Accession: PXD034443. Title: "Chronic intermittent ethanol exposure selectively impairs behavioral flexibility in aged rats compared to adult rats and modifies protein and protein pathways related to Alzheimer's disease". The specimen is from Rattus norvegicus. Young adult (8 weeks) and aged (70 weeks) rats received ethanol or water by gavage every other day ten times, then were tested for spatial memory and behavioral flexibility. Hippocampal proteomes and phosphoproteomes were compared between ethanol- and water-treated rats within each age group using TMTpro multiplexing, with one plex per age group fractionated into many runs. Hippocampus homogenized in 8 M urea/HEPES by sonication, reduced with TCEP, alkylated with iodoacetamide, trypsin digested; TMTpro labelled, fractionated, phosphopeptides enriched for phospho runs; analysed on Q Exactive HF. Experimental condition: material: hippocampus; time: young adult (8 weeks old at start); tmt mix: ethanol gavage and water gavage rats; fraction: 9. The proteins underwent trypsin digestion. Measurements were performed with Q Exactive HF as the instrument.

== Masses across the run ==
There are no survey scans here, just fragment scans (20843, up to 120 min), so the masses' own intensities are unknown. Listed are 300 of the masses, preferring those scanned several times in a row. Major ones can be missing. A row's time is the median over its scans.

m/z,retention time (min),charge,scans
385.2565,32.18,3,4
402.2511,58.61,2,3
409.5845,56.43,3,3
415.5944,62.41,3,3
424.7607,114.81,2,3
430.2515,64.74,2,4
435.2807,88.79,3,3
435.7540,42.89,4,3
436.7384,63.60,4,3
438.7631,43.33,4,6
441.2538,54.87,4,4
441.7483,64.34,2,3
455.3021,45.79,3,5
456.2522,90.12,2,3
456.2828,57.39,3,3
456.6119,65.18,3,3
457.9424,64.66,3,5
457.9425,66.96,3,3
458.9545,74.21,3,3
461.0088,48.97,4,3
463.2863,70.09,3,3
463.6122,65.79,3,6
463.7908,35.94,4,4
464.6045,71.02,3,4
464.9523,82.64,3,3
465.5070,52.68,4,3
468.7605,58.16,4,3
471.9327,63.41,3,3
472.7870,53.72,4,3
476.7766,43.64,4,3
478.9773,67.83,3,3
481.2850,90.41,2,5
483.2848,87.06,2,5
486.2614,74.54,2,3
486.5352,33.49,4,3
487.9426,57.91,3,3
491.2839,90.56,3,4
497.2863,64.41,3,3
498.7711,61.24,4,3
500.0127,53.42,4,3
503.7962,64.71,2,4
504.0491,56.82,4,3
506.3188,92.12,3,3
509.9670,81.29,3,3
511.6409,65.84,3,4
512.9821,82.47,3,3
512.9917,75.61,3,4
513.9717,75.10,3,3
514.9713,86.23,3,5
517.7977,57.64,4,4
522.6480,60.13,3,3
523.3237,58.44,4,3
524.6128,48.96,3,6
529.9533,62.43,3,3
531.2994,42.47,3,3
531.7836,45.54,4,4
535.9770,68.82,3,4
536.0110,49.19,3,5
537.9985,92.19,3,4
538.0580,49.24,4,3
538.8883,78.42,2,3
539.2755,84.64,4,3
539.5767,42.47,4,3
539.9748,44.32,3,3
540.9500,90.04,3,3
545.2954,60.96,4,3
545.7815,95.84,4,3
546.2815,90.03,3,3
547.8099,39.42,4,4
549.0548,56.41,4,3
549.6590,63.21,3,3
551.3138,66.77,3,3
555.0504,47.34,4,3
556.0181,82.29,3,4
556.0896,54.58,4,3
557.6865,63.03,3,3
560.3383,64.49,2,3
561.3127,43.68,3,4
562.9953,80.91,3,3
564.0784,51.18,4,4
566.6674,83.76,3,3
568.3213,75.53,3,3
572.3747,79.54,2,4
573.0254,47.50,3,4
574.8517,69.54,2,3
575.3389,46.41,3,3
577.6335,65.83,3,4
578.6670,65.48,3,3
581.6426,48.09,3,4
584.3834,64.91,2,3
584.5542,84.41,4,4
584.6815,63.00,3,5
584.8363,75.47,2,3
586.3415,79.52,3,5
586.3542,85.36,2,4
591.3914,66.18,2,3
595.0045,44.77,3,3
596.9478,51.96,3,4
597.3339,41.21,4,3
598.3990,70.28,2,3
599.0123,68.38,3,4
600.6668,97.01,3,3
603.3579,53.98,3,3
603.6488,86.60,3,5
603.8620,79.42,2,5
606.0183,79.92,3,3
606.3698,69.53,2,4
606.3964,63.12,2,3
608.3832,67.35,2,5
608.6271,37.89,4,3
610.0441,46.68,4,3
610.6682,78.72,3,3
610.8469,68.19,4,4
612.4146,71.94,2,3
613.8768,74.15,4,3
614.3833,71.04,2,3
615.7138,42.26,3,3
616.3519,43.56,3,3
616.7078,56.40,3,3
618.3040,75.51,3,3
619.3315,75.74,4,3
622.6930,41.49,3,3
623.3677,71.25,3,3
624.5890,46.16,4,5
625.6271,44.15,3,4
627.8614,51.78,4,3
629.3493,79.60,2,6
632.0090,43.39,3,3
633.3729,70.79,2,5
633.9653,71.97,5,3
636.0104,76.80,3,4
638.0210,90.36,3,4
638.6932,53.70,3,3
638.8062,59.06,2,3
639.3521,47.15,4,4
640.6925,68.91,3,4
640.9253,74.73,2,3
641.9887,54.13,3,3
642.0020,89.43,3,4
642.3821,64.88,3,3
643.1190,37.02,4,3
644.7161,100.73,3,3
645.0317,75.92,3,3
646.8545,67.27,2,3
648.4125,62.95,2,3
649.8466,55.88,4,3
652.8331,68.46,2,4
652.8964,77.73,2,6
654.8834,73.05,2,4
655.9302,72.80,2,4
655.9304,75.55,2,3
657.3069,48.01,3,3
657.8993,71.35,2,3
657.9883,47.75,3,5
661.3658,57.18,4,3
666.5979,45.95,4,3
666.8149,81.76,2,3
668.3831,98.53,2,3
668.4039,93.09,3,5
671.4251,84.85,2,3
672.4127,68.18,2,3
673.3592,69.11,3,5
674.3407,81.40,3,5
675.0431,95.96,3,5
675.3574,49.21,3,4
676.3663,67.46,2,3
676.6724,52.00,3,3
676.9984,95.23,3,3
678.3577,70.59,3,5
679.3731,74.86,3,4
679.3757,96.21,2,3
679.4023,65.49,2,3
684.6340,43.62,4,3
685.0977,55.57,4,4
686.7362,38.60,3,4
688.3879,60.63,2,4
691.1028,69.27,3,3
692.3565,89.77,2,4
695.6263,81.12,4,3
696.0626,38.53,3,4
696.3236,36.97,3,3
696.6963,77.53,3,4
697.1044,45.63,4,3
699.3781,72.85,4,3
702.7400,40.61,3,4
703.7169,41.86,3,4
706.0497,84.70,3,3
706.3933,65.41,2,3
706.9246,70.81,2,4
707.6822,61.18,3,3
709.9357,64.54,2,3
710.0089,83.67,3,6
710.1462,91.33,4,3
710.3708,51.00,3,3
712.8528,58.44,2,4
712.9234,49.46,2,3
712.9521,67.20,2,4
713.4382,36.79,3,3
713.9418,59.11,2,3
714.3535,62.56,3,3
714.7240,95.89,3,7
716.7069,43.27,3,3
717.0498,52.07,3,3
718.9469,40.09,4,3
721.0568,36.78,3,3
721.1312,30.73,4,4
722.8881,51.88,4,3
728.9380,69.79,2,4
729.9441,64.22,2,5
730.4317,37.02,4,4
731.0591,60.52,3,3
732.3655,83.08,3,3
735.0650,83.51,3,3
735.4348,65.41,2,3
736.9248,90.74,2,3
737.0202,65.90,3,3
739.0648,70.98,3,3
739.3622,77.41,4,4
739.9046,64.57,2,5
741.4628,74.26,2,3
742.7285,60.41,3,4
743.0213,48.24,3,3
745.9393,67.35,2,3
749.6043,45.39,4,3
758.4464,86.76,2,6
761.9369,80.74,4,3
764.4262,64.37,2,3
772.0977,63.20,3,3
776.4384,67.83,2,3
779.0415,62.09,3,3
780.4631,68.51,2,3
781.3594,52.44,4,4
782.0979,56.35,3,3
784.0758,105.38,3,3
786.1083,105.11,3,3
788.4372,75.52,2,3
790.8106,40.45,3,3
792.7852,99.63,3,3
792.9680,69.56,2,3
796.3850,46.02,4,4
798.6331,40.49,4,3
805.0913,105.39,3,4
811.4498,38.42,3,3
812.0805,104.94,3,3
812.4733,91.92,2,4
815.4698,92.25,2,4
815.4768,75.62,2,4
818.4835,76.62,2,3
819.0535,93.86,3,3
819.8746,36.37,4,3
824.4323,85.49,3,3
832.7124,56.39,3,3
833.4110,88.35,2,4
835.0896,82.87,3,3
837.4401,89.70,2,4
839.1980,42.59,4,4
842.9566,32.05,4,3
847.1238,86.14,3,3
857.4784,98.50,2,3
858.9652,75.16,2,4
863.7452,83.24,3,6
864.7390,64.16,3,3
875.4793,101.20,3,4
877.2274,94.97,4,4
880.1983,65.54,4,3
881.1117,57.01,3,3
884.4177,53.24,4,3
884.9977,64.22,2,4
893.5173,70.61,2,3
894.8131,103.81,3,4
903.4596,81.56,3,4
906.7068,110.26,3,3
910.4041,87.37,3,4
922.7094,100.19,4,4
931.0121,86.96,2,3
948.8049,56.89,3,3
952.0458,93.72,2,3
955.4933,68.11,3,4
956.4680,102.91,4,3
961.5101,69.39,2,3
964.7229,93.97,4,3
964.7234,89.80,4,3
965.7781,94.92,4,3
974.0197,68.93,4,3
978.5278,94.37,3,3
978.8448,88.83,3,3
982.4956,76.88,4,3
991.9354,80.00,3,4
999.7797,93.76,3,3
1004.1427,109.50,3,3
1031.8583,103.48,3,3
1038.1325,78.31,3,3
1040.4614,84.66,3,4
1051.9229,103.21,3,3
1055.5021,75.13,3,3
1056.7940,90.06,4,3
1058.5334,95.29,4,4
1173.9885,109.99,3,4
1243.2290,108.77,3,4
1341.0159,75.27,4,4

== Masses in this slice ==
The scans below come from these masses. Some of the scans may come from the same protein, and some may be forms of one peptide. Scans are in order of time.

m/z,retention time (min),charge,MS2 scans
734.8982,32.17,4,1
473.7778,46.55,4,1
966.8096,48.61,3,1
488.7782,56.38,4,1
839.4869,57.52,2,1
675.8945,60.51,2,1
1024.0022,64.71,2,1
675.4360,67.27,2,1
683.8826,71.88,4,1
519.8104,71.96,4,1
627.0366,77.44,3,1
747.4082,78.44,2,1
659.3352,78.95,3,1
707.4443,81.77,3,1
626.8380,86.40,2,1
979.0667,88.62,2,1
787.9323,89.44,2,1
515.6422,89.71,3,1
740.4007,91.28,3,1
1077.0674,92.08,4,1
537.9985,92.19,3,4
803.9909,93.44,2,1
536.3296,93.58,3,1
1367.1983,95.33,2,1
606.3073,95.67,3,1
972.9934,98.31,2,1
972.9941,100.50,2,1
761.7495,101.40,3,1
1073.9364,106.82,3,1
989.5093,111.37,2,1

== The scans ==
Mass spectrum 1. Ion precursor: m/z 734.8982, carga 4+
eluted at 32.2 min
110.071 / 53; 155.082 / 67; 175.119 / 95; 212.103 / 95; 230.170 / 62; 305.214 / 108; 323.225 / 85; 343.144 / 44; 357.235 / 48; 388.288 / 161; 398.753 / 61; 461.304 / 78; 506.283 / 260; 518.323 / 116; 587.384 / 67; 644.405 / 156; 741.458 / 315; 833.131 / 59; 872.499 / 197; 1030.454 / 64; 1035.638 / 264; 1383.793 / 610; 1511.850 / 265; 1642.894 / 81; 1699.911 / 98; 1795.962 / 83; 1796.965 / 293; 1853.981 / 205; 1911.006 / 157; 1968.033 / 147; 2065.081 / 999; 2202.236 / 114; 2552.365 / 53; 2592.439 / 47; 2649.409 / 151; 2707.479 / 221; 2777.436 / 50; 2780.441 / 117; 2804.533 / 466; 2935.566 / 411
Annotation: y1 +R 175.12, y4 +PPH 506.28, y6 +PK[+304.2071] 1035.64, y6++ 518.32, y10 1383.79, y12 +GA 1511.85, y13 +M 1642.89, y14 +G 1699.91, y15 +P 1796.97, y16 +G 1853.98, y17 +G 1911.01, y18 +G 1968.03, y19 +P 2065.08, y20+++ +K[+304.2071] 833.13, b4 343.14, b6 +PK[+304.2071] 872.50, internal PG 155.08, internal PGG 212.10, internal GPK[+304.2071] 587.38, internal GGPK[+304.2071] 644.41, internal PGGPK[+304.2071] 741.46, immonium H 110.07, cleaved tag 305.21
Peptide call: MPGGPK[+304.2071]PGGGPGMGAPGGHPK[+304.2071]PPHR (99%)
From: Splicing factor proline and glutamine rich (Sfpq, A0ABZ3NND6)

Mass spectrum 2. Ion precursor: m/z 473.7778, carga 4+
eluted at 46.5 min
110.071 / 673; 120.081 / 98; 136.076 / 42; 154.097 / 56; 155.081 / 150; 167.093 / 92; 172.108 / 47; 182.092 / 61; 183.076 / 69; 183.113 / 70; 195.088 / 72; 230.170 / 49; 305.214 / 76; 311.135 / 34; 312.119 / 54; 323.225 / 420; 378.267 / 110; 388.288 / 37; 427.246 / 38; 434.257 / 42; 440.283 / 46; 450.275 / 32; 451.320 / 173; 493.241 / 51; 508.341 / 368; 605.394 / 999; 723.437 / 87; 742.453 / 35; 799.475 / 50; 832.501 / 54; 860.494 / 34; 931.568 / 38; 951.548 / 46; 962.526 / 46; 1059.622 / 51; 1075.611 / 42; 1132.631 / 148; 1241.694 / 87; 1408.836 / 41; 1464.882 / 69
Annotation: y1 +K[+304.2071] 451.32, y2 +G 508.34, y3 +P 605.39, y4 +H 742.45, y5 +G 799.48, y7 +FL 1059.62, b6-H2O 962.53, b7-H2O 1075.61, b8-H2O 1132.63, internal PG 155.08, internal GH-CO 167.09, internal GH 195.09, immonium H 110.07, immonium F 120.08, cleaved tag 305.21
Peptide call: [+304.2071]-QAEVTFLGHPGK[+304.2071] (99%)
From: Nidogen 1 (Nid1, F1LM84)

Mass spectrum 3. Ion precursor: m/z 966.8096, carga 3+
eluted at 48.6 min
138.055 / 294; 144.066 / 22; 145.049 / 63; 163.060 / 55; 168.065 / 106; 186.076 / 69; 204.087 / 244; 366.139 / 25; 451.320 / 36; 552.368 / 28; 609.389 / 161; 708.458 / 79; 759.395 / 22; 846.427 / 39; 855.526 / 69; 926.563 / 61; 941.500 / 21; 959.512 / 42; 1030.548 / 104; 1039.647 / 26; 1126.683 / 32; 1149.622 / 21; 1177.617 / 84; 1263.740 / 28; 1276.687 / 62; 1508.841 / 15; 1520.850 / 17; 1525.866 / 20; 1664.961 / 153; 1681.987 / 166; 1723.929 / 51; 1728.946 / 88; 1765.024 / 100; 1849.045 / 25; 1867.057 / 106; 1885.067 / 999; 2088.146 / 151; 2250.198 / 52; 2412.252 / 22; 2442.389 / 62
Annotation: y1 +K[+304.2071] 451.32, y2 +T 552.37, y3 +G 609.39, y4 +V 708.46, y5 +F 855.53, y6 +A 926.56, y7 +L 1039.65, y8 +S 1126.68, y9 +H 1263.74, HexNAc fragment 138.06, HexNAc fragment 144.07, HexNAc-2H2O 168.07, HexNAc-H2O 186.08, HexNAc 204.09, HexHexNAc 366.14, Y0 1681.99, Y1 1885.07, Y2 2088.15, Y3 2250.20, Y4 2412.25
Peptide call: [+304.2071]-N[+1216.4229]HSLAFVGTK[+304.2071] (90%)
From: Plexin-A4 (Plxna4, D3ZES7)

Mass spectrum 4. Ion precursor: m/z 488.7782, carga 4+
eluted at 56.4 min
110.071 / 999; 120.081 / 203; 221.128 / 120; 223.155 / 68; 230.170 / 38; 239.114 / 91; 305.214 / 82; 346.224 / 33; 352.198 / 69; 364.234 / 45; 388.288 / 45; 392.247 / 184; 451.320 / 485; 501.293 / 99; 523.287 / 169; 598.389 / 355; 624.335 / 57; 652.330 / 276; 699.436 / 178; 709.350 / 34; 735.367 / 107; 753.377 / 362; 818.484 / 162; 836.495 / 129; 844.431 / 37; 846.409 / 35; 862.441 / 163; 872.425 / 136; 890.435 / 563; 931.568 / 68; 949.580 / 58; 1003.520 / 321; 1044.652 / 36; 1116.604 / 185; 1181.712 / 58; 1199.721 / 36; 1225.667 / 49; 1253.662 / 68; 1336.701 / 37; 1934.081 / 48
Annotation: y1 +K[+304.2071] 451.32, y2 +F 598.39, y3 +T 699.44, y4 +H 836.50, y5 +I 949.58, y7 +HI 1199.72, b1 +[+304.2071]-S 392.25, b2 +M 523.29, b3 +E 652.33, b4 +T 753.38, b5 +H 890.44, b6 +I 1003.52, b7 +I 1116.60, b8 +H 1253.66, y4-H2O 818.48, y5-H2O 931.57, y6-H2O 1044.65, y7-H2O 1181.71, b4-H2O 735.37, b5-H2O 872.43, b9-H2O 1336.70, a3 624.34, a5 862.44, a8 1225.67, internal TH 239.11, internal THI 352.20, internal HII 364.23, internal HIIH 501.29, immonium H 110.07, immonium F 120.08, cleaved tag 305.21
Peptide call: [+304.2071]-SMETHIIHTFK[+304.2071] (99%)
From: Riboflavin kinase (Rfk, F7FDV5)

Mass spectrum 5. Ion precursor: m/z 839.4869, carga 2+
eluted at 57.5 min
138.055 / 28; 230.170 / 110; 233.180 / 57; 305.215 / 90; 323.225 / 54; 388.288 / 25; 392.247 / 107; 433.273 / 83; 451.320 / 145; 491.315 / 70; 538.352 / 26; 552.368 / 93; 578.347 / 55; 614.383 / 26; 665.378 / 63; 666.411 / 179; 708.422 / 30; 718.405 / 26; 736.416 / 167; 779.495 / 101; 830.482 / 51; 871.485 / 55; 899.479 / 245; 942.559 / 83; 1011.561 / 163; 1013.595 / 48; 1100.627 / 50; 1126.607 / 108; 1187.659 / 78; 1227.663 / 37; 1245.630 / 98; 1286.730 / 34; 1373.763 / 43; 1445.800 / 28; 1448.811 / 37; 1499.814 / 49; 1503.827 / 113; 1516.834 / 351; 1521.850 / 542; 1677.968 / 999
Annotation: y1 +K[+304.2071] 451.32, y2 +T 552.37, y3 +N 666.41, y4 +I 779.50, y5 +Y 942.56, y6 +A 1013.60, y7 +S 1100.63, y8 +S 1187.66, y9 +V 1286.73, b1 +[+304.2071]-S 392.25, b2 +V 491.32, b3 +S 578.35, b4 +S 665.38, b5 +A 736.42, b6 +Y 899.48, b8 +IN 1126.61, b9 +T 1227.66, b5-H2O 718.41, a5 708.42, a6 871.49, precursor-H2O++ 830.48, precursor 1677.97, cleaved tag 305.22
Peptide call: [+304.2071]-SVSSAYINTK[+304.2071] (99%)
From: Histidine-rich glycoprotein (Hrg, Q99PS8)

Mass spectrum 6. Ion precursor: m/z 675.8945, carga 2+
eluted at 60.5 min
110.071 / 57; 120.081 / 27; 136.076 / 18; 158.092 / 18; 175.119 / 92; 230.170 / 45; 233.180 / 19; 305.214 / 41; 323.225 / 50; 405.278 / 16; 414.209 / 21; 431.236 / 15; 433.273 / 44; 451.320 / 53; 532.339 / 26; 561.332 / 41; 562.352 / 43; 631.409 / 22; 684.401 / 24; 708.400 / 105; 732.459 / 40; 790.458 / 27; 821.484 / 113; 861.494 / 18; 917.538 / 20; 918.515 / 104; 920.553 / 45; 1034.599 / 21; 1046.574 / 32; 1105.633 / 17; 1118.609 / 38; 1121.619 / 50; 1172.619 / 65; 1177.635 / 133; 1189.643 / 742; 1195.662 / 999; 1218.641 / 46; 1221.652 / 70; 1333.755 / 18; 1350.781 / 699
Annotation: y1 +R 175.12, y4 +NAA 431.24, y7 +FLV 790.46, y8 +A 861.49, y9 +G 918.52, b1 +[+304.2071]-Q 433.27, b3 +GA 561.33, b4 +F 708.40, b5 +L 821.48, b6 +V 920.55, b7 +N 1034.60, b8 +A 1105.63, y1-NH3 158.09, y4-NH3 414.21, a1 405.28, precursor 1350.78, immonium F 120.08, cleaved tag 305.21
Peptide call: [+304.2071]-QGAFLVNAAR (99%)
From: C-terminal-binding protein 2 (Ctbp2, Q9EQH5)

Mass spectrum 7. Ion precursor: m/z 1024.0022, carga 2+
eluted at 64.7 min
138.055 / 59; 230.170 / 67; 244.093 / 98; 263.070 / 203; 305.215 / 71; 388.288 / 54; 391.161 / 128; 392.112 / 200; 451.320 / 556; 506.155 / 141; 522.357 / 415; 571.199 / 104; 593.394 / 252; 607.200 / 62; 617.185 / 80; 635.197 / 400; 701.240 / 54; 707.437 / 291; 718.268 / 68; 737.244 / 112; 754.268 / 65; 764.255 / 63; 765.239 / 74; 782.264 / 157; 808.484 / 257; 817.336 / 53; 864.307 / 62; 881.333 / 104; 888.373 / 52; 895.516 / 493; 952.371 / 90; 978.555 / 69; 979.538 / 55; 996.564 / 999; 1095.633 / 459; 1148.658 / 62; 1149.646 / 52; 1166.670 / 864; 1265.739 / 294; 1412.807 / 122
Annotation: y1 +K[+304.2071] 451.32, y2 +A 522.36, y3 +A 593.39, y4 +N 707.44, y5 +T 808.48, y6 +S 895.52, y7 +T 996.56, y8 +V 1095.63, y9 +A 1166.67, y10 +V 1265.74, y11 +F 1412.81, b2 +M[+15.9949]D 263.07, b3 +E 392.11, b4 +N 506.16, b5 +E 635.20, b6 +F 782.26, b7 +V 881.33, b8 +A 952.37, y7-H2O 978.56, y7-NH3 979.54, y9-H2O 1148.66, y9-NH3 1149.65, b5-CH4SO 571.20, b5-H2O 617.19, b6-CH4SO 718.27, b6-H2O 764.26, b6-NH3 765.24, b7-CH4SO 817.34, b7-NH3 864.31, b8-CH4SO 888.37, a5 607.20, a6 754.27, internal EN 244.09, internal NEF 391.16, cleaved tag 305.22
Peptide call: M[+15.9949]DENEFVAVTSTNAAK[+304.2071] (99%)
From: Dihydropyrimidinase-related protein 4 (Dpysl4, Q62951)

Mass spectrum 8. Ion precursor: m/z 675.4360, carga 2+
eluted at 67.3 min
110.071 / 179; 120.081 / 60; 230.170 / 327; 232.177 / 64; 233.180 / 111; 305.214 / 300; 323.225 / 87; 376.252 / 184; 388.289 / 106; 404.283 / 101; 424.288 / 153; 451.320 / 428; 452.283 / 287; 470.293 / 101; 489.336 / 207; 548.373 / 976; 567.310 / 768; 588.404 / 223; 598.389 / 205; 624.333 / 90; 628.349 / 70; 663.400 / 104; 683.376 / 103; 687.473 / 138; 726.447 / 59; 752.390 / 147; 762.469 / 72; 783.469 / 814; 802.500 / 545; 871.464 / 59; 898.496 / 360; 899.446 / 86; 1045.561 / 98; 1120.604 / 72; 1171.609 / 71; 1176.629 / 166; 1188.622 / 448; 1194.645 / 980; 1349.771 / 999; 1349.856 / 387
Annotation: y1 +K[+304.2071] 451.32, y2 +P 548.37, y3 +D 663.40, y4 +V 762.47, b1 +[+304.2071]-A 376.25, b2 +L 489.34, b3 +V 588.40, b4 +V 687.47, b5 +D 802.50, precursor 1349.86, cleaved tag 305.21
Peptide call: [+304.2071]-ALVVDPK[+304.2071] (99%)
From: EH domain-containing protein 3 (Ehd3, Q8R491)

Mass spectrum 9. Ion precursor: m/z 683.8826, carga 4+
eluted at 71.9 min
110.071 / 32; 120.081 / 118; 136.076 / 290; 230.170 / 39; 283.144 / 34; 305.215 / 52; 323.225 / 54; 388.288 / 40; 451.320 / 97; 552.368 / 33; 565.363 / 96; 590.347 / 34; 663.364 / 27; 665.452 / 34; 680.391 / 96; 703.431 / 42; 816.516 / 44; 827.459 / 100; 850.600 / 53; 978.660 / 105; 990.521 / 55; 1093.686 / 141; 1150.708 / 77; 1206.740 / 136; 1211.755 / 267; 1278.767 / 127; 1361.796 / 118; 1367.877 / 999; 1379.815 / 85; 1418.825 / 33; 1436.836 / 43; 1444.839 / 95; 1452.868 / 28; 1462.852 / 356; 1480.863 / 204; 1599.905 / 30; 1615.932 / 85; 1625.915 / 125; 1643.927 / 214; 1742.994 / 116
Annotation: y1 +K[+304.2071] 451.32, y2 +N 565.36, y3 +D 680.39, y4 +F 827.46, y5 +Y 990.52, b2 +[+304.2071]-K[+304.2071]I 850.60, b3 +Q 978.66, b4 +D 1093.69, b5 +G 1150.71, b6 +Q 1278.77, b7 +T 1379.82, b8 +T 1480.86, b9 +Y 1643.93, b10 +V 1742.99, y3-NH3 663.36, b7-H2O 1361.80, b8-H2O 1462.85, b9-H2O 1625.92, a8 1452.87, a9 1615.93, immonium F 120.08, immonium Y 136.08, cleaved tag 305.22
Peptide call: [+304.2071]-K[+304.2071]IQDGQTTYVYFDNK[+304.2071] (99%)
From: Junctional adhesion molecule C (Jam3, Q68FQ2)

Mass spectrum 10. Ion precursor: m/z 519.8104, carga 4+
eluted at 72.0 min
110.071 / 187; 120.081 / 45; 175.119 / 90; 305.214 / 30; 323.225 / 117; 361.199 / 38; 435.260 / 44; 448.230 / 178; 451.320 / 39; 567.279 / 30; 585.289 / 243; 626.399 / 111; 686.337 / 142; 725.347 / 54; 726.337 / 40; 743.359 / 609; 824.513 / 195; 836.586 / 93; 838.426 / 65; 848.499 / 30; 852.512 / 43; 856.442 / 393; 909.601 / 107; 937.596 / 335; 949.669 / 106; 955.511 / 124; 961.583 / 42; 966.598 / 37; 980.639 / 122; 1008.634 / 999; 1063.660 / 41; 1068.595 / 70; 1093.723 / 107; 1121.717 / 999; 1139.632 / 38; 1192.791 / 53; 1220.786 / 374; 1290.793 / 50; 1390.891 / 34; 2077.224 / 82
Annotation: y1 +R 175.12, y5 626.40, b2 +[+304.2071]-VK[+304.2071] 836.59, b3 +L 949.67, b6 +PED 1290.79, cleaved tag 305.21
Peptide call: [+304.2071]-VK[+304.2071]LPEDC[+57.0215]PQLLR (90%)
From: Plexin-A4 (Plxna4, D3ZES7)

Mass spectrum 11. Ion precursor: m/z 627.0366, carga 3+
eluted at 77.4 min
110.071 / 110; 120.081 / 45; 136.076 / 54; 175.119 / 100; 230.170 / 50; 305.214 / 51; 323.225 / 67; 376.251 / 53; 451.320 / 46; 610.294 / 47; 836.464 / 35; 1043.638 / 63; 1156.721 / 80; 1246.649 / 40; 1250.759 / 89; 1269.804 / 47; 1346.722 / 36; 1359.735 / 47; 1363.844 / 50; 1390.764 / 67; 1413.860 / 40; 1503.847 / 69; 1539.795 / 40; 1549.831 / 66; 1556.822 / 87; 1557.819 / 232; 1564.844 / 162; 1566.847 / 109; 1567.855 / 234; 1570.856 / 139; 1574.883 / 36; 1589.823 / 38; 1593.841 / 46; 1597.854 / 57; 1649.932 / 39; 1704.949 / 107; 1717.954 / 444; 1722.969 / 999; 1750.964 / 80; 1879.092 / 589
Annotation: y1 +R 175.12, y9 1390.76, y10 +L 1503.85, b1 +[+304.2071]-A 376.25, precursor 1879.09, immonium H 110.07, cleaved tag 305.21
Peptide call: [+304.2071]-ALSK[+304.2071]SMHARNR (60%)
From: U6 small nuclear RNA (adenine-(43)-N(6))-methyltransferase (Mettl16, D3Z9M1), if the peptide is right

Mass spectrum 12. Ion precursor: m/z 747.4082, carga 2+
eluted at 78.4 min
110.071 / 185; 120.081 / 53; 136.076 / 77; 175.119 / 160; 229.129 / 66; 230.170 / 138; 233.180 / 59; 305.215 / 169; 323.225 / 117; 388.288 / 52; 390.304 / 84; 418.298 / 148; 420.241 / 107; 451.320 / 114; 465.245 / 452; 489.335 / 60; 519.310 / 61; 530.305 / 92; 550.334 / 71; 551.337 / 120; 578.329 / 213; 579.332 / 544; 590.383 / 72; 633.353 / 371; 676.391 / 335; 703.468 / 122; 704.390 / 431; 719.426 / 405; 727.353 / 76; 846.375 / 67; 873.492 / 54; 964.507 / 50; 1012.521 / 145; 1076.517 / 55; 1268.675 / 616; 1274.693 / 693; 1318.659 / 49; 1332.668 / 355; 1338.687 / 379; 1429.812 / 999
Annotation: y1 +R 175.12, y9 1076.52, b1 +[+304.2071]-I 418.30, b2 +A 489.34, b3 +T 590.38, b4 +L 703.47, y6-CH4SO 727.35, y9-CH4SO 1012.52, a1 390.30, cleaved tag 305.22
Peptide call: [+304.2071]-IATLPGM[+15.9949]WER (90%)
From: Kynurenine--oxoglutarate transaminase 3 (Kyat3, A0ABK0LM67)

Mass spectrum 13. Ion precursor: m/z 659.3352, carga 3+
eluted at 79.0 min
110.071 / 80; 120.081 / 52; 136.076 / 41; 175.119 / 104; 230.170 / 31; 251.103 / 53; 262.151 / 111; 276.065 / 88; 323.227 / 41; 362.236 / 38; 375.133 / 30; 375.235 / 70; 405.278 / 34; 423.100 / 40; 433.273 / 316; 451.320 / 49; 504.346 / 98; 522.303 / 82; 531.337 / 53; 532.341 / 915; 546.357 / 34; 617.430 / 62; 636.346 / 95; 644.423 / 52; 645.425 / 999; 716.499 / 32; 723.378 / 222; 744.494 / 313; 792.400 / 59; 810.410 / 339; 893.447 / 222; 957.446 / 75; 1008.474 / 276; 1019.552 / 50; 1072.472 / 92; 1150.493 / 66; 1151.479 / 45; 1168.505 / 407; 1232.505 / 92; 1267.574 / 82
Annotation: y1 +R 175.12, y2 +S 262.15, y3 +L 375.24, y4 +F 522.30, y5 +N 636.35, y6 +S 723.38, y7 +S 810.41, y8 +M[+15.9949] 957.45, y9 +D 1072.47, y10 +C[+57.0215] 1232.51, b1 +[+304.2071]-G 362.24, b2 +A 433.27, b3 +V 532.34, b4 +L 645.43, b5 +V 744.49, b7 +C[+57.0215]D 1019.55, y7-H2O 792.40, y8-CH4SO 893.45, y9-CH4SO 1008.47, y10-CH4SO 1168.51, y11-CH4SO 1267.57, a2 405.28, a3 504.35, a4 617.43, a5 716.50, internal C[+57.0215]D 276.07, internal VC[+57.0215]D 375.13, internal C[+57.0215]DM[+15.9949] 423.10, immonium F 120.08
Peptide call: [+304.2071]-GAVLVC[+57.0215]DM[+15.9949]SSNFLSR (99%)
From: Phosphoserine aminotransferase (Psat1, A0A0G2KAC0)

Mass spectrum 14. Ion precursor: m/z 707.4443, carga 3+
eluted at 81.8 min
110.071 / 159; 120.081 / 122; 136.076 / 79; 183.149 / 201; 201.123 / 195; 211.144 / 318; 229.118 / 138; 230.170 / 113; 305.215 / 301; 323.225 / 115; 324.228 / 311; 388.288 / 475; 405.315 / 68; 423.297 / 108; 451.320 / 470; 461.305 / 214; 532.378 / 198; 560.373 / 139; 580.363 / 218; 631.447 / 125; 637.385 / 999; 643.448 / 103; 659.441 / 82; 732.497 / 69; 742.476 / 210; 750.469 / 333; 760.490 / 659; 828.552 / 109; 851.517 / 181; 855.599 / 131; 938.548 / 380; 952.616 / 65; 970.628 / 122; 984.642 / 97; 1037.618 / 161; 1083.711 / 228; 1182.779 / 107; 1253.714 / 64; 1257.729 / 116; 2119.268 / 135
Annotation: y1 +K[+304.2071] 451.32, y2 +E 580.36, y3 +G 637.39, y4 +L 750.47, y5 +T 851.52, y6 +S 938.55, y7 +V 1037.62, b2 +EV 229.12, b4 +VK[+304.2071] 760.49, b6 +PL 970.63, b7 +L 1083.71, b8 +V 1182.78, b11++ +STL 742.48, b6-H2O 952.62, a2 201.12, a4 732.50, internal PL-CO 183.15, internal PL 211.14, internal PLL 324.23, internal PLLV 423.30, internal VK[+304.2071] 532.38, internal VVK[+304.2071] 631.45, internal K[+304.2071]PL 643.45, cleaved tag 305.22
Peptide call: EVVK[+304.2071]PLLVSTLGEK[+304.2071] (99%)
From: Isoform B of Methyl-CpG-binding protein 2 (Mecp2, Q00566-2) (or a close relative)

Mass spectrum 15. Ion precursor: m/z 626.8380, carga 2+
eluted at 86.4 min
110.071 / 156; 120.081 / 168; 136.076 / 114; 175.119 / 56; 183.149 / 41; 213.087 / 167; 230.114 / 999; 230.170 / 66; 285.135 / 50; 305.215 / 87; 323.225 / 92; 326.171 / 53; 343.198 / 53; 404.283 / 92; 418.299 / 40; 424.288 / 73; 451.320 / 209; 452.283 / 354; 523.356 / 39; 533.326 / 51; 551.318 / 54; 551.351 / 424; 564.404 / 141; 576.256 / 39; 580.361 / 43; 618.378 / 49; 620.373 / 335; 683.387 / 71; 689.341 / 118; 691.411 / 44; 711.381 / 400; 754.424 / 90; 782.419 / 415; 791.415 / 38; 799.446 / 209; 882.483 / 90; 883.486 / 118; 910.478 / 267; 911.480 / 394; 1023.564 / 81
Annotation: y2 +PN 230.11, y3 +L 343.20, b1 +[+304.2071]-F 452.28, b2 +V 551.35, b3 +C[+57.0215] 711.38, b4 +A 782.42, b5 +Q 910.48, b6 +L 1023.56, y2-NH3 213.09, y3-NH3 326.17, a1 424.29, a2 523.36, a3 683.39, a4 754.42, a5 882.48, immonium F 120.08, cleaved tag 305.22
Peptide call: [+304.2071]-FVC[+57.0215]AQLPN (99%)
From: EH domain-containing protein 3 (Ehd3, Q8R491)

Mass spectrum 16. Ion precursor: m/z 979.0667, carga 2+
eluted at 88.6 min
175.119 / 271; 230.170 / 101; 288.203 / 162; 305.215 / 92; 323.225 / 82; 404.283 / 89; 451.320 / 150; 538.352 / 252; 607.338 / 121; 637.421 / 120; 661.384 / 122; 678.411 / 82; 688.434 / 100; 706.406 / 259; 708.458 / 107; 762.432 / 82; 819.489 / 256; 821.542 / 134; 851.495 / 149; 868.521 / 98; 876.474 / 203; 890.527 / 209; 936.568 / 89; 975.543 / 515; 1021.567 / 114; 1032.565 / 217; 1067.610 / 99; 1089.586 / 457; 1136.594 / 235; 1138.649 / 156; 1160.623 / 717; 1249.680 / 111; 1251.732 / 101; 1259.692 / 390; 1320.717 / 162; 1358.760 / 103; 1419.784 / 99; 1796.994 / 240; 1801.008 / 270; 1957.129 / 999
Annotation: y1 +K[+304.2071] 451.32, y2 +S 538.35, y3 +V 637.42, y4 +A 708.46, y5 +L 821.54, y6 +D 936.57, y7 +M 1067.61, y8 +A 1138.65, y9 +I 1251.73, b3 +[+304.2071]-TNS 607.34, b4 +V 706.41, b5 +I 819.49, b6 +A 890.53, b7 +M 1021.57, b8 +D 1136.59, b9 +L 1249.68, b10 +A 1320.72, b11 +V 1419.78, a4 678.41, precursor 1957.13, cleaved tag 305.22
Peptide call: [+304.2071]-TNSVIAMDLAVSK[+304.2071] (99%)
From: Nidogen 1 (Nid1, F1LM84)

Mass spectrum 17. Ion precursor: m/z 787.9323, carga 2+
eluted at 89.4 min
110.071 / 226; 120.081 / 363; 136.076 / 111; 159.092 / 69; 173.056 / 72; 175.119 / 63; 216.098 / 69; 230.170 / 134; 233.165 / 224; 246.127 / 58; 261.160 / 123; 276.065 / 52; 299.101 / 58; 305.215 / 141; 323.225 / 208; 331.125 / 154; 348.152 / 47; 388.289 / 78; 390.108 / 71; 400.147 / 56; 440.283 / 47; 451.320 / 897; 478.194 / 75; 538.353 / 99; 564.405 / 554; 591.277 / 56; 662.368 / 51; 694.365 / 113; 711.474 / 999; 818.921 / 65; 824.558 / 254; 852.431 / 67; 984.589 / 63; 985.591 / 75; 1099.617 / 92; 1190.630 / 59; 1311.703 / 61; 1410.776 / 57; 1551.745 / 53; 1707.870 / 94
Annotation: y1 +K[+304.2071] 451.32, y2 +L 564.41, y3 +F 711.47, y4 +I 824.56, y5 +C[+57.0215] 984.59, y6 +D 1099.62, b2 +LF 261.16, b5 +TND 591.28, a2 233.17, internal TN 216.10, internal DC[+57.0215] 276.07, internal TND 331.13, internal NDC[+57.0215] 390.11, internal FTND 478.19, immonium F 120.08, cleaved tag 305.22, y5 iso1 985.59
Peptide call: LFTNDC[+57.0215]IFLK[+304.2071] (99%)
From: LysM and putative peptidoglycan-binding domain-containing protein 2 (Lysmd2, A0A8J8XSR6)

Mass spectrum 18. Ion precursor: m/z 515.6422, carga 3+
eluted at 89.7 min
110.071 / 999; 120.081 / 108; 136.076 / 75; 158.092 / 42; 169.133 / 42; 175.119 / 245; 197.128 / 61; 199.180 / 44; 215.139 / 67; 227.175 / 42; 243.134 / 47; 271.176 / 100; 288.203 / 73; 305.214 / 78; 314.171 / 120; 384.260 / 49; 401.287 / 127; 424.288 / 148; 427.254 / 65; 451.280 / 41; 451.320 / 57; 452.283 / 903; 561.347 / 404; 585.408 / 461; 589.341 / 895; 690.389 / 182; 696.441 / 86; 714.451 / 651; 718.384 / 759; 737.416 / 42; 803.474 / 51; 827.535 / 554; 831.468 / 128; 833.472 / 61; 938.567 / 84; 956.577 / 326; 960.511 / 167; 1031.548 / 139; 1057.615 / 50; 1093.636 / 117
Annotation: y1 +R 175.12, y2 +L 288.20, y3 +I 401.29, y5 +AI 585.41, y6 +E 714.45, y7 +L 827.54, y8 +E 956.58, y9 +H 1093.64, b1 +[+304.2071]-F 452.28, b2 +H 589.34, b3 +E 718.38, b4 +L 831.47, b5 +E 960.51, b6 +A 1031.55, y1-NH3 158.09, y2-NH3 271.18, y3-NH3 384.26, y6-H2O 696.44, y8-H2O 938.57, a1 424.29, a2 561.35, a3 690.39, a4 803.47, internal II-CO 199.18, internal EL-CO 215.14, internal II 227.18, internal EL 243.13, internal LEA 314.17, internal LEAI 427.25, immonium H 110.07, immonium F 120.08, cleaved tag 305.21
Peptide call: [+304.2071]-FHELEAIILR (99%)
From: CXXC-type zinc finger protein 1 (Cxxc1, F7EKZ5)

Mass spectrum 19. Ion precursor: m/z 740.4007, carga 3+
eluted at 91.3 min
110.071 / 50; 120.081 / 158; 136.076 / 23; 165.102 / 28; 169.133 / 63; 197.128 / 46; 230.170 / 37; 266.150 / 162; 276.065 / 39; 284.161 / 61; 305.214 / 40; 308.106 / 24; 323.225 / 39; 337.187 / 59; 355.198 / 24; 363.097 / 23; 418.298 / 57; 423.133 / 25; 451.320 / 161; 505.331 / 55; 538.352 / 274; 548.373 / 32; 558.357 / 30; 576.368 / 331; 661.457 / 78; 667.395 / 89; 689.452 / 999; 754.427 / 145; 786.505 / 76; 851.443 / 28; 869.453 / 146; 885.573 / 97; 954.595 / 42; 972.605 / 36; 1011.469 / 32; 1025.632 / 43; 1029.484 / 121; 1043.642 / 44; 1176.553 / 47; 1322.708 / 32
Annotation: y1 +K[+304.2071] 451.32, y2 +S 538.35, y3 +E 667.40, y4 +S 754.43, y5 +D 869.45, y6 +C[+57.0215] 1029.48, y7 +F 1176.55, b1 +[+304.2071]-L 418.30, b2 +S 505.33, b3 +A 576.37, b4 +I 689.45, b5 +P 786.51, b6 +V 885.57, b7 +S 972.61, b8 +A 1043.64, y5-H2O 851.44, y6-H2O 1011.47, b3-H2O 558.36, b7-H2O 954.60, b8-H2O 1025.63, a3 548.37, a4 661.46, internal PV-CO 169.13, internal PV 197.13, internal PVS-H2O 266.15, internal C[+57.0215]D 276.07, internal PVS 284.16, internal FC[+57.0215] 308.11, internal PVSA 355.20, internal C[+57.0215]DS 363.10, internal FC[+57.0215]D 423.13, immonium F 120.08, cleaved tag 305.21
Peptide call: [+304.2071]-LSAIPVSAFC[+57.0215]DSESK[+304.2071] (99%)
From: Kynurenine--oxoglutarate transaminase 3 (Kyat3, A0ABK0LM67)

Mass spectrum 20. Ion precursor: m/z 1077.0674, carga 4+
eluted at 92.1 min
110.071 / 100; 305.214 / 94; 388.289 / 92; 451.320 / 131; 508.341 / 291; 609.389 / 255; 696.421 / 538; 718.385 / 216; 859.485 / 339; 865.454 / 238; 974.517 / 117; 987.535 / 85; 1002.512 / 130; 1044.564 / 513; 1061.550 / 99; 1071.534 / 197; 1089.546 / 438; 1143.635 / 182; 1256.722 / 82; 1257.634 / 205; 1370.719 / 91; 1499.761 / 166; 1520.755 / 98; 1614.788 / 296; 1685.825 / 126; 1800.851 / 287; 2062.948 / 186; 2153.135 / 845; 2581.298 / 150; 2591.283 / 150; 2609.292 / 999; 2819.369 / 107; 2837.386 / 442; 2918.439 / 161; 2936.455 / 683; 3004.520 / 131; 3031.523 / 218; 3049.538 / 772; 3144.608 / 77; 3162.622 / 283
Annotation: y1 +K[+304.2071] 451.32, y2 +G 508.34, y3 +T 609.39, y4 +S 696.42, y5 +Y 859.49, y6 +Q 987.54, y7 +G 1044.56, y8 +V 1143.64, y9 +L 1256.72, b3 +[+304.2071]-FHE 718.39, b4 +F 865.45, b5 +H 1002.51, b6 +S 1089.55, b8 +PA 1257.63, b9 +L 1370.72, b10 +E 1499.76, b11 +D 1614.79, b12 +A 1685.83, b13 +D 1800.85, b15 +FD 2062.95, b17 +NK[+304.2071] 2609.29, b19 +PM 2837.39, b20 +V 2936.46, b21 +L 3049.54, b22 +L 3162.62, b6-H2O 1071.53, b17-H2O 2591.28, b19-H2O 2819.37, b20-H2O 2918.44, b21-H2O 3031.52, b22-H2O 3144.61, a5 974.52, a6 1061.55, a17 2581.30, precursor++ 2153.14, immonium H 110.07, cleaved tag 305.21
Peptide call: [+304.2071]-FHEFHSPALEDADFDNK[+304.2071]PMVLLVGQYSTGK[+304.2071] (99%)
From: EH domain-containing protein 3 (Ehd3, Q8R491) (or a close relative)

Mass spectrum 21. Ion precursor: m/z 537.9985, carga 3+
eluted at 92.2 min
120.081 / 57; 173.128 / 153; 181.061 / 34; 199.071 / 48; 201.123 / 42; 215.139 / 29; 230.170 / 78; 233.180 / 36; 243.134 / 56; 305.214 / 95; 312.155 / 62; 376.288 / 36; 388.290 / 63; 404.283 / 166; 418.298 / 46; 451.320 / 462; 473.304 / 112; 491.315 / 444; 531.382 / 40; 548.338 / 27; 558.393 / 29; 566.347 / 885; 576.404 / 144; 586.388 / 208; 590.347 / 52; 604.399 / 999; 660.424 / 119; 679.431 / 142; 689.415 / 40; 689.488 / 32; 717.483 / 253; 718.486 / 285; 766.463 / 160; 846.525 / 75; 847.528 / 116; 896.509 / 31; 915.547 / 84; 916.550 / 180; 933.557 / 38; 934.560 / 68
Annotation: y1 +K[+304.2071] 451.32, y2 +D 566.35, y3 +L 679.43, y4 +S 766.46, b1 +[+304.2071]-V 404.28, b2 +S 491.32, b3 +I 604.40, b4 +L 717.48, b5 +E 846.53, b6 +S 933.56, y2-H2O 548.34, b2-H2O 473.30, b3-H2O 586.39, b6-H2O 915.55, a1 376.29, a3 576.40, a4 689.49, internal SI-CO 173.13, internal SI 201.12, internal LE-CO 215.14, internal LE 243.13, cleaved tag 305.21
Peptide call: [+304.2071]-VSILESLDK[+304.2071] (99%)
From: cAMP-dependent protein kinase type I-alpha regulatory subunit (Prkar1a, P09456)

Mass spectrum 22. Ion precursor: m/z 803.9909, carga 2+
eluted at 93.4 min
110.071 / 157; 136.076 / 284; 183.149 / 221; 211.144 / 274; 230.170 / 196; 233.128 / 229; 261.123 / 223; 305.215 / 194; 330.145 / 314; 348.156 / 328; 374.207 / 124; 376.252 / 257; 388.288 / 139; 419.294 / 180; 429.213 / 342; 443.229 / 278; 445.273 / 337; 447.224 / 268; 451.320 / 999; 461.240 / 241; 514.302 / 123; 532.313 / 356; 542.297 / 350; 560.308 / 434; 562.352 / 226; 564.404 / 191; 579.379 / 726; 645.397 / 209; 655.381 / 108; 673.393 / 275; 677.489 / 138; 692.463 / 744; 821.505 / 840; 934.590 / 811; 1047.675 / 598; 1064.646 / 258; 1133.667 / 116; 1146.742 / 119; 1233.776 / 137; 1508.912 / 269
Annotation: y1 +K[+304.2071] 451.32, y2 +Q 579.38, y3 +I 692.46, y4 +E 821.51, y5 +L 934.59, y6 +L 1047.68, y7 +V 1146.74, y8 +S 1233.78, b2 +LP 211.14, b3 +Y 374.21, b4 +S 461.24, b5 +V 560.31, b6 +L 673.39, y2-NH3 562.35, b4-H2O 443.23, b5-H2O 542.30, b6-H2O 655.38, a2 183.15, a5 532.31, a6 645.40, internal PY-CO 233.13, internal PY 261.12, internal PYS-H2O 330.15, internal PYS 348.16, internal PYSV 447.22, immonium Y 136.08, cleaved tag 305.22
Peptide call: LPYSVLLEIQK[+304.2071] (99%)
From: Phosphoserine aminotransferase (Psat1, A0A0G2KAC0)

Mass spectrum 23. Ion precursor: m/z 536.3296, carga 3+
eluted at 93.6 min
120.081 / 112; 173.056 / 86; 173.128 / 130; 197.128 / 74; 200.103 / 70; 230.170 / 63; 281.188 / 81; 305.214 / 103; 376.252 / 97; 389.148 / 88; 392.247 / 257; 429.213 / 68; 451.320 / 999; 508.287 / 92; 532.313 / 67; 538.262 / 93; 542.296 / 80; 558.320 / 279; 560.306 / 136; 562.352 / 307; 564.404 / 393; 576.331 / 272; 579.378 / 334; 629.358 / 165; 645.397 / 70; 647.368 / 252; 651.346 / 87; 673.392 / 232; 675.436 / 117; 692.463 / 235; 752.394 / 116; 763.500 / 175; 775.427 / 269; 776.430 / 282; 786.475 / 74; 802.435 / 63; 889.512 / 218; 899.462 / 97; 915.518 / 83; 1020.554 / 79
Same neutral mass as scan 22, at another charge and at about the same time. Recurring here: that scan's b5, b6, y1, y2 and y3.
Annotation: y1 +K[+304.2071] 451.32, y2 +Q 579.38, y3 +I 692.46, b5 560.31, b6 +L 673.39, b7 +L 786.48, b8 +E 915.52, y2-NH3 562.35, y3-NH3 675.44, b5-H2O 542.30, a5 532.31, a6 645.40, cleaved tag 305.21
Peptide call: LPYSVLLEIQK[+304.2071] (99%)
From: Phosphoserine aminotransferase (Psat1, A0A0G2KAC0)

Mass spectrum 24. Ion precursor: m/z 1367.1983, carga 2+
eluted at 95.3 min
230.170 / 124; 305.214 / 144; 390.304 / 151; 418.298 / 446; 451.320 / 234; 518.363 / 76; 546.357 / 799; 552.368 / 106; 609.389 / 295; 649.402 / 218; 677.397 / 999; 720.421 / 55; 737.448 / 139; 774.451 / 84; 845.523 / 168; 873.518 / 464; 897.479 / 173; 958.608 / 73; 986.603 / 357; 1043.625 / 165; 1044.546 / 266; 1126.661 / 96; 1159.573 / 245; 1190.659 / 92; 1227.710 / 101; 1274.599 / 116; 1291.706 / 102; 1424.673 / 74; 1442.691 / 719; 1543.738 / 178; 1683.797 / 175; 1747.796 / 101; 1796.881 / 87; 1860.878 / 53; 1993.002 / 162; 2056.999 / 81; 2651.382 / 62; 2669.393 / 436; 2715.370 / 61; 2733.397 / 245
Annotation: y1 +K[+304.2071] 451.32, y2 +T 552.37, y3 +G 609.39, y4 +Q 737.45, y5 +C[+57.0215] 897.48, y6 +F 1044.55, y7 +D 1159.57, y8 +D 1274.60, y10 +PA 1442.69, y11 +T 1543.74, y13 +GM[+15.9949] 1747.80, y14 +L 1860.88, y16 +PV 2057.00, b1 +[+304.2071]-L 418.30, b2 +Q 546.36, b3 +M 677.40, b4 +P 774.45, b5 +V 873.52, b6 +L 986.60, b7 +G 1043.63, b8 +M[+15.9949] 1190.66, b9 +T 1291.71, y4-NH3 720.42, y10-H2O 1424.67, y13-CH4SO 1683.80, y14-CH4SO 1796.88, y16-CH4SO 1993.00, b8-CH4SO 1126.66, b9-CH4SO 1227.71, a1 390.30, a2 518.36, a3 649.40, a5 845.52, a6 958.61, precursor 2733.40, cleaved tag 305.21
Peptide call: [+304.2071]-LQMPVLGM[+15.9949]TPADDFC[+57.0215]QGTK[+304.2071] (99%)
From: Dihydropyrimidinase-related protein 4 (Dpysl4, Q62951)

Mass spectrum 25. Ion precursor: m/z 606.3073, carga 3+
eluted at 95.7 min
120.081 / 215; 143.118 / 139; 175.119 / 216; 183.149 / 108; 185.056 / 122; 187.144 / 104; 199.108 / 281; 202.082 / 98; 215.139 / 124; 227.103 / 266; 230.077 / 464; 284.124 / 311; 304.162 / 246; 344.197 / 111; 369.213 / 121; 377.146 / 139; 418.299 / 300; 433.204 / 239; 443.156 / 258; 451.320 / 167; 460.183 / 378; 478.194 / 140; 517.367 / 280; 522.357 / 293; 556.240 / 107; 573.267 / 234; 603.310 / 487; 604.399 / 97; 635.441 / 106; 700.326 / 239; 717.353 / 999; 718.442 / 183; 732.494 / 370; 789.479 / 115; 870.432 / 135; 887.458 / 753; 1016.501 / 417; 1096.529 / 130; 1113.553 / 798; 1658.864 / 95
Annotation: y1 +R 175.12, y2 +E 304.16, y3 +E 433.20, y5 +GI 603.31, y6 +N 717.35, y8 +GI 887.46, y9 +E 1016.50, y10 +P 1113.55, b2 +DN 230.08, b3 +F 377.15, b4 +T 478.19, y6-NH3 700.33, y8-NH3 870.43, y10-NH3 1096.53, b4-H2O 460.18, b5-H2O 573.27, a2 202.08, internal TL-CO 187.14, internal PE-CO 199.11, internal TL 215.14, internal PE 227.10, internal PEG 284.12, immonium F 120.08
Peptide call: DNFTLIPEGINGIEER (99%)
From: Dihydropyrimidinase-related protein 4 (Dpysl4, Q62951)

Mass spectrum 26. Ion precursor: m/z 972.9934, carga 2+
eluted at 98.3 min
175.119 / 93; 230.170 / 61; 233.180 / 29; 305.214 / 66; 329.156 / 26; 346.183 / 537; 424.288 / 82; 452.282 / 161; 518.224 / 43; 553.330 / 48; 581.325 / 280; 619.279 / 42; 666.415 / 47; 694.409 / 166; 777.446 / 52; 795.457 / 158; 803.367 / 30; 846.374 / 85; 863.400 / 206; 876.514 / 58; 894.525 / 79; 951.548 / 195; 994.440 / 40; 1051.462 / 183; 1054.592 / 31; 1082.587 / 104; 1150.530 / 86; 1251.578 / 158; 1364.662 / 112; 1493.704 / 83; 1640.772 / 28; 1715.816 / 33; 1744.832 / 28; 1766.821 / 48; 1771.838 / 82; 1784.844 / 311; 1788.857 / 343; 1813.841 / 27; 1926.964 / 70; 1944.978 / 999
Annotation: y1 +R 175.12, y3 +GN 346.18, y6 +GTN[+0.9840] 619.28, y8 +PF 863.40, y9 +M 994.44, y10 +G 1051.46, y11 +V 1150.53, y12 +T 1251.58, y13 +I 1364.66, y14 +E 1493.70, b1 +[+304.2071]-F 452.28, b2 +E 581.33, b3 +I 694.41, b4 +T 795.46, b5 +V 894.53, b6 +G 951.55, b7 +M 1082.59, y3-NH3 329.16, y8-NH3 846.37, b4-H2O 777.45, b5-H2O 876.51, a1 424.29, a2 553.33, a3 666.42, a7 1054.59, precursor 1944.98, internal PFGTN[+0.9840] 518.22, cleaved tag 305.21
Peptide call: [+304.2071]-FEITVGMPFGTN[+0.9840]GNR (99%)
From: Wolframin ER transmembrane glycoprotein (Wfs1, E9PT53)

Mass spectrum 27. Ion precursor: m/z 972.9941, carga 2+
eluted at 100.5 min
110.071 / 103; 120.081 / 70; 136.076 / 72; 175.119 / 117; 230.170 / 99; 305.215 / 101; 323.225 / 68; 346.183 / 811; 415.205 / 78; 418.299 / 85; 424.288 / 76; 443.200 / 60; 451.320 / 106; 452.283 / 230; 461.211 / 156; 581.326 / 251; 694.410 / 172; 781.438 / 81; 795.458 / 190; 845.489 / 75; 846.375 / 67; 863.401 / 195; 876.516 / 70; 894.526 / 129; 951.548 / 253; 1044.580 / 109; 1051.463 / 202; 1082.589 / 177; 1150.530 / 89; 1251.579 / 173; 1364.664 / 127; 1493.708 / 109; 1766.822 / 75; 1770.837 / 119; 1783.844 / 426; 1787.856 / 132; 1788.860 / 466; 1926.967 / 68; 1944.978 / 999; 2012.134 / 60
Same precursor as scan 26, but 2 min later. Shared peaks include that scan's y1, y3, y8, y10, y11, y12, y13 and y14.
Annotation: y1 +R 175.12, y3 +GN 346.18, y4 +N[+0.9840] 461.21, y8 863.40, y10 +GM 1051.46, y11 +V 1150.53, y12 +T 1251.58, y13 +I 1364.66, y14 +E 1493.71, b1 +[+304.2071]-F 452.28, b2 +E 581.33, b3 +I 694.41, b4 +T 795.46, b5 +V 894.53, b6 +G 951.55, b7 +M 1082.59, y4-H2O 443.20, y8-NH3 846.38, b5-H2O 876.52, a1 424.29, precursor 1944.98, immonium F 120.08, cleaved tag 305.22
Peptide call: [+304.2071]-FEITVGMPFGTN[+0.9840]GNR (99%)
From: Wolframin ER transmembrane glycoprotein (Wfs1, E9PT53)

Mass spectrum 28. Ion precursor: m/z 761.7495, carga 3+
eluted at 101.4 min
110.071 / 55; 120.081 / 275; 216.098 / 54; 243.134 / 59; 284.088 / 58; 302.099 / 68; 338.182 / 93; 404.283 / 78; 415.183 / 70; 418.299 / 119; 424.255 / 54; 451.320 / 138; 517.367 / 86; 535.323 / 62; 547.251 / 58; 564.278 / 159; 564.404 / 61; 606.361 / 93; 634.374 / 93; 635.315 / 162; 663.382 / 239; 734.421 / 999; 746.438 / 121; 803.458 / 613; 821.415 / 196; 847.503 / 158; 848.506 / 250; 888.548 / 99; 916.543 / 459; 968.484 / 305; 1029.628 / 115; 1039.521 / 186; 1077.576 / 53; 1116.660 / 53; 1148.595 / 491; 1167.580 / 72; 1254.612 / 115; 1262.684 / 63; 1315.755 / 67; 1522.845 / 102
Annotation: y2 +YR 338.18, y4 +PE 564.28, y5 +A 635.32, y7 +SV 821.42, y8 +F 968.48, y9 +A 1039.52, y10 +Q 1167.58, y11 +S 1254.61, b1 +[+304.2071]-L 418.30, b2 +V 517.37, b4 +ND 746.44, b5 +G 803.46, b6 +I 916.54, b7 +L 1029.63, b8 +S 1116.66, b10 +QA 1315.76, y4-NH3 547.25, a6 888.55, internal SQ 216.10, immonium F 120.08
Peptide call: [+304.2071]-LVNDGILSQAFSVAPEYR (99%)
From: Diacylglycerol lipase-beta (Daglb, P0C1S9)

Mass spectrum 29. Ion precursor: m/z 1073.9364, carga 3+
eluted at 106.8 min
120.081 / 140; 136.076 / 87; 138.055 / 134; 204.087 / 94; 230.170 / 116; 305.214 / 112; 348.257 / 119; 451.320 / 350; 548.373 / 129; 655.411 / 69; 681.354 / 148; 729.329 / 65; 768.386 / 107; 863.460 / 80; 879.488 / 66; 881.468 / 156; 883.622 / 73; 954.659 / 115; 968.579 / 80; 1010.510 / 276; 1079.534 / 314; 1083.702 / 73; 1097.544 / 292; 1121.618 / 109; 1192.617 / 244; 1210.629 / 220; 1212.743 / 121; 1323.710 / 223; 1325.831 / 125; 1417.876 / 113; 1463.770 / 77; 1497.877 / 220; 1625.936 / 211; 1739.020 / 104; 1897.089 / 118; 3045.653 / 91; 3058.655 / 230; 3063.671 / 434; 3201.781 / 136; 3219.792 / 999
Annotation: y1 +K[+304.2071] 451.32, y2 +K[+304.2071] 883.62, y3 +A 954.66, y4 +E 1083.70, y5 +E 1212.74, y6 +I 1325.83, y8 +GD 1497.88, y9 +Q 1625.94, y10 +I 1739.02, y12 +SA 1897.09, b3 +[+304.2071]-NFD 681.35, b4 +S 768.39, b5 +L 881.47, b6 +E 1010.51, b7 +S 1097.54, b8 +L 1210.63, b9 +I 1323.71, b5-H2O 863.46, b7-H2O 1079.53, b8-H2O 1192.62, b11-H2O 1463.77, precursor 3219.79, immonium F 120.08, cleaved tag 305.21
Peptide call: [+304.2071]-NFDSLESLISAIQGDIEEAK[+304.2071]K[+304.2071] (99%)
From: Riboflavin kinase (Rfk, F7FDV5)

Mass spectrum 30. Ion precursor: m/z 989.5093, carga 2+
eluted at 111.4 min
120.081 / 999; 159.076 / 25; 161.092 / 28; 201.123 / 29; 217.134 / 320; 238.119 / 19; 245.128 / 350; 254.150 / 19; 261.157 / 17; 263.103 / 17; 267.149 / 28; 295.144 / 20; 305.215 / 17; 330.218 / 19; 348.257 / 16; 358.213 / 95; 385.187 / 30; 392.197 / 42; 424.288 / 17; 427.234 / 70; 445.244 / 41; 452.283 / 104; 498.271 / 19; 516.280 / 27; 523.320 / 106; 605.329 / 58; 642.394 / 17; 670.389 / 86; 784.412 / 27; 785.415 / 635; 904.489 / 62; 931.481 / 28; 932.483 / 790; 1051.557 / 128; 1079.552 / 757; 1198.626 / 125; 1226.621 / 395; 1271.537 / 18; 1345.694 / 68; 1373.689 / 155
Annotation: y2 +AA 161.09, y6 605.33, b1 +[+304.2071]-F 452.28, b2 +A 523.32, b3 +F 670.39, b4 +D 785.42, b5 +F 932.48, b6 +F 1079.55, b7 +F 1226.62, b8 +F 1373.69, a1 424.29, a3 642.39, a5 904.49, a6 1051.56, a7 1198.63, a8 1345.69, internal SA 159.08, internal LS 201.12, internal FP-CO 217.13, internal FP 245.13, internal FD 263.10, internal FF-CO 267.15, internal FF 295.14, internal PFL 358.21, internal FFP 392.20, internal PFLS 445.24, internal PFLSA 516.28, immonium F 120.08, cleaved tag 305.22
Peptide call: [+304.2071]-FAFDFFFFPFLSAA (99%)
From: Wolframin ER transmembrane glycoprotein (Wfs1, E9PT53)

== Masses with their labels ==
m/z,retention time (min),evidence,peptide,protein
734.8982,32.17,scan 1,MPGGPK[+304.2071]PGGGPGMGAPGGHPK[+304.2071]PPHR,Sfpq
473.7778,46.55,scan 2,[+304.2071]-QAEVTFLGHPGK[+304.2071],Nid1
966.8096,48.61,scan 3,[+304.2071]-N[+1216.4229]HSLAFVGTK[+304.2071],Plxna4
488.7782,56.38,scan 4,[+304.2071]-SMETHIIHTFK[+304.2071],Rfk
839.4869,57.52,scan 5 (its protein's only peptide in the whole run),[+304.2071]-SVSSAYINTK[+304.2071],Hrg (rests on one peptide)
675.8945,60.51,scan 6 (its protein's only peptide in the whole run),[+304.2071]-QGAFLVNAAR,Ctbp2 (rests on one peptide)
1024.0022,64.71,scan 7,M[+15.9949]DENEFVAVTSTNAAK[+304.2071],Dpysl4
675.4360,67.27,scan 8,[+304.2071]-ALVVDPK[+304.2071],Ehd3
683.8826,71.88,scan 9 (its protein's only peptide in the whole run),[+304.2071]-K[+304.2071]IQDGQTTYVYFDNK[+304.2071],Jam3 (rests on one peptide)
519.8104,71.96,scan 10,[+304.2071]-VK[+304.2071]LPEDC[+57.0215]PQLLR,Plxna4
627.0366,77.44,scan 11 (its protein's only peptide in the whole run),[+304.2071]-ALSK[+304.2071]SMHARNR (uncertain),"Mettl16, if the peptide is right (rests on one peptide)"
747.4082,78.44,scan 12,[+304.2071]-IATLPGM[+15.9949]WER,Kyat3
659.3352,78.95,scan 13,[+304.2071]-GAVLVC[+57.0215]DM[+15.9949]SSNFLSR,Psat1
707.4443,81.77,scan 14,EVVK[+304.2071]PLLVSTLGEK[+304.2071],Mecp2 (or a close relative)
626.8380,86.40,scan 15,[+304.2071]-FVC[+57.0215]AQLPN,Ehd3
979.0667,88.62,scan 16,[+304.2071]-TNSVIAMDLAVSK[+304.2071],Nid1
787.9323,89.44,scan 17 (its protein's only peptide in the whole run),LFTNDC[+57.0215]IFLK[+304.2071],Lysmd2 (rests on one peptide)
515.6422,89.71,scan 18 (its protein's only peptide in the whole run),[+304.2071]-FHELEAIILR,Cxxc1 (rests on one peptide)
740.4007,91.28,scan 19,[+304.2071]-LSAIPVSAFC[+57.0215]DSESK[+304.2071],Kyat3
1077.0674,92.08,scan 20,[+304.2071]-FHEFHSPALEDADFDNK[+304.2071]PMVLLVGQYSTGK[+304.2071],Ehd3 (or a close relative)
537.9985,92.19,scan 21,[+304.2071]-VSILESLDK[+304.2071],Prkar1a
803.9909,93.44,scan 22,LPYSVLLEIQK[+304.2071],Psat1
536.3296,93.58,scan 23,LPYSVLLEIQK[+304.2071],Psat1
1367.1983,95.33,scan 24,[+304.2071]-LQMPVLGM[+15.9949]TPADDFC[+57.0215]QGTK[+304.2071],Dpysl4
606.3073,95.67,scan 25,DNFTLIPEGINGIEER,Dpysl4
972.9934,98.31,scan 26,[+304.2071]-FEITVGMPFGTN[+0.9840]GNR,Wfs1
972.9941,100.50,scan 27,[+304.2071]-FEITVGMPFGTN[+0.9840]GNR,Wfs1
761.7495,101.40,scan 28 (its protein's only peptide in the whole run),[+304.2071]-LVNDGILSQAFSVAPEYR,Daglb (rests on one peptide)
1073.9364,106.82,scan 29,[+304.2071]-NFDSLESLISAIQGDIEEAK[+304.2071]K[+304.2071],Rfk
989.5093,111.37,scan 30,[+304.2071]-FAFDFFFFPFLSAA,Wfs1

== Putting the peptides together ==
- Scans 2 and 16: 2 peptides of Nidogen 1 (Nid1, F1LM84). These scans cover residues 518-529 and 1169-1181 of its 1246 residues.
- Scans 3 and 10: 2 peptides of Plexin-A4 (Plxna4, D3ZES7). These scans cover residues 441-450 and 694-705 of its 1893 residues.
- Scans 4 and 29: 2 peptides of Riboflavin kinase (Rfk, F7FDV5). These scans cover residues 152-162 and 183-203 of its 230 residues.
- Scans 7, 24 and 25: 3 peptides of Dihydropyrimidinase-related protein 4 (Dpysl4, Q62951). These scans cover residues 68-86, 338-353 and 367-382 of its 564 residues.
- Scans 8, 15 and 20: 3 peptides of EH domain-containing protein 3 (Ehd3, Q8R491). These scans cover residues 42-71, 113-119 and 136-143 of its 535 residues. 1 of the peptides could also come from a close relative.
- Scans 12 and 19: 2 peptides of Kynurenine--oxoglutarate transaminase 3 (Kyat3, A0ABK0LM67). These scans cover residues 262-271 and 407-421 of its 454 residues.
- Scans 13, 22 and 23: 2 peptides of Phosphoserine aminotransferase (Psat1, A0A0G2KAC0). These scans cover residues 17-27 and 170-184 of its 370 residues.
- Scans 26, 27 and 30: 2 peptides of Wolframin ER transmembrane glycoprotein (Wfs1, E9PT53). These scans cover residues 830-844 and 930-943 of its 943 residues.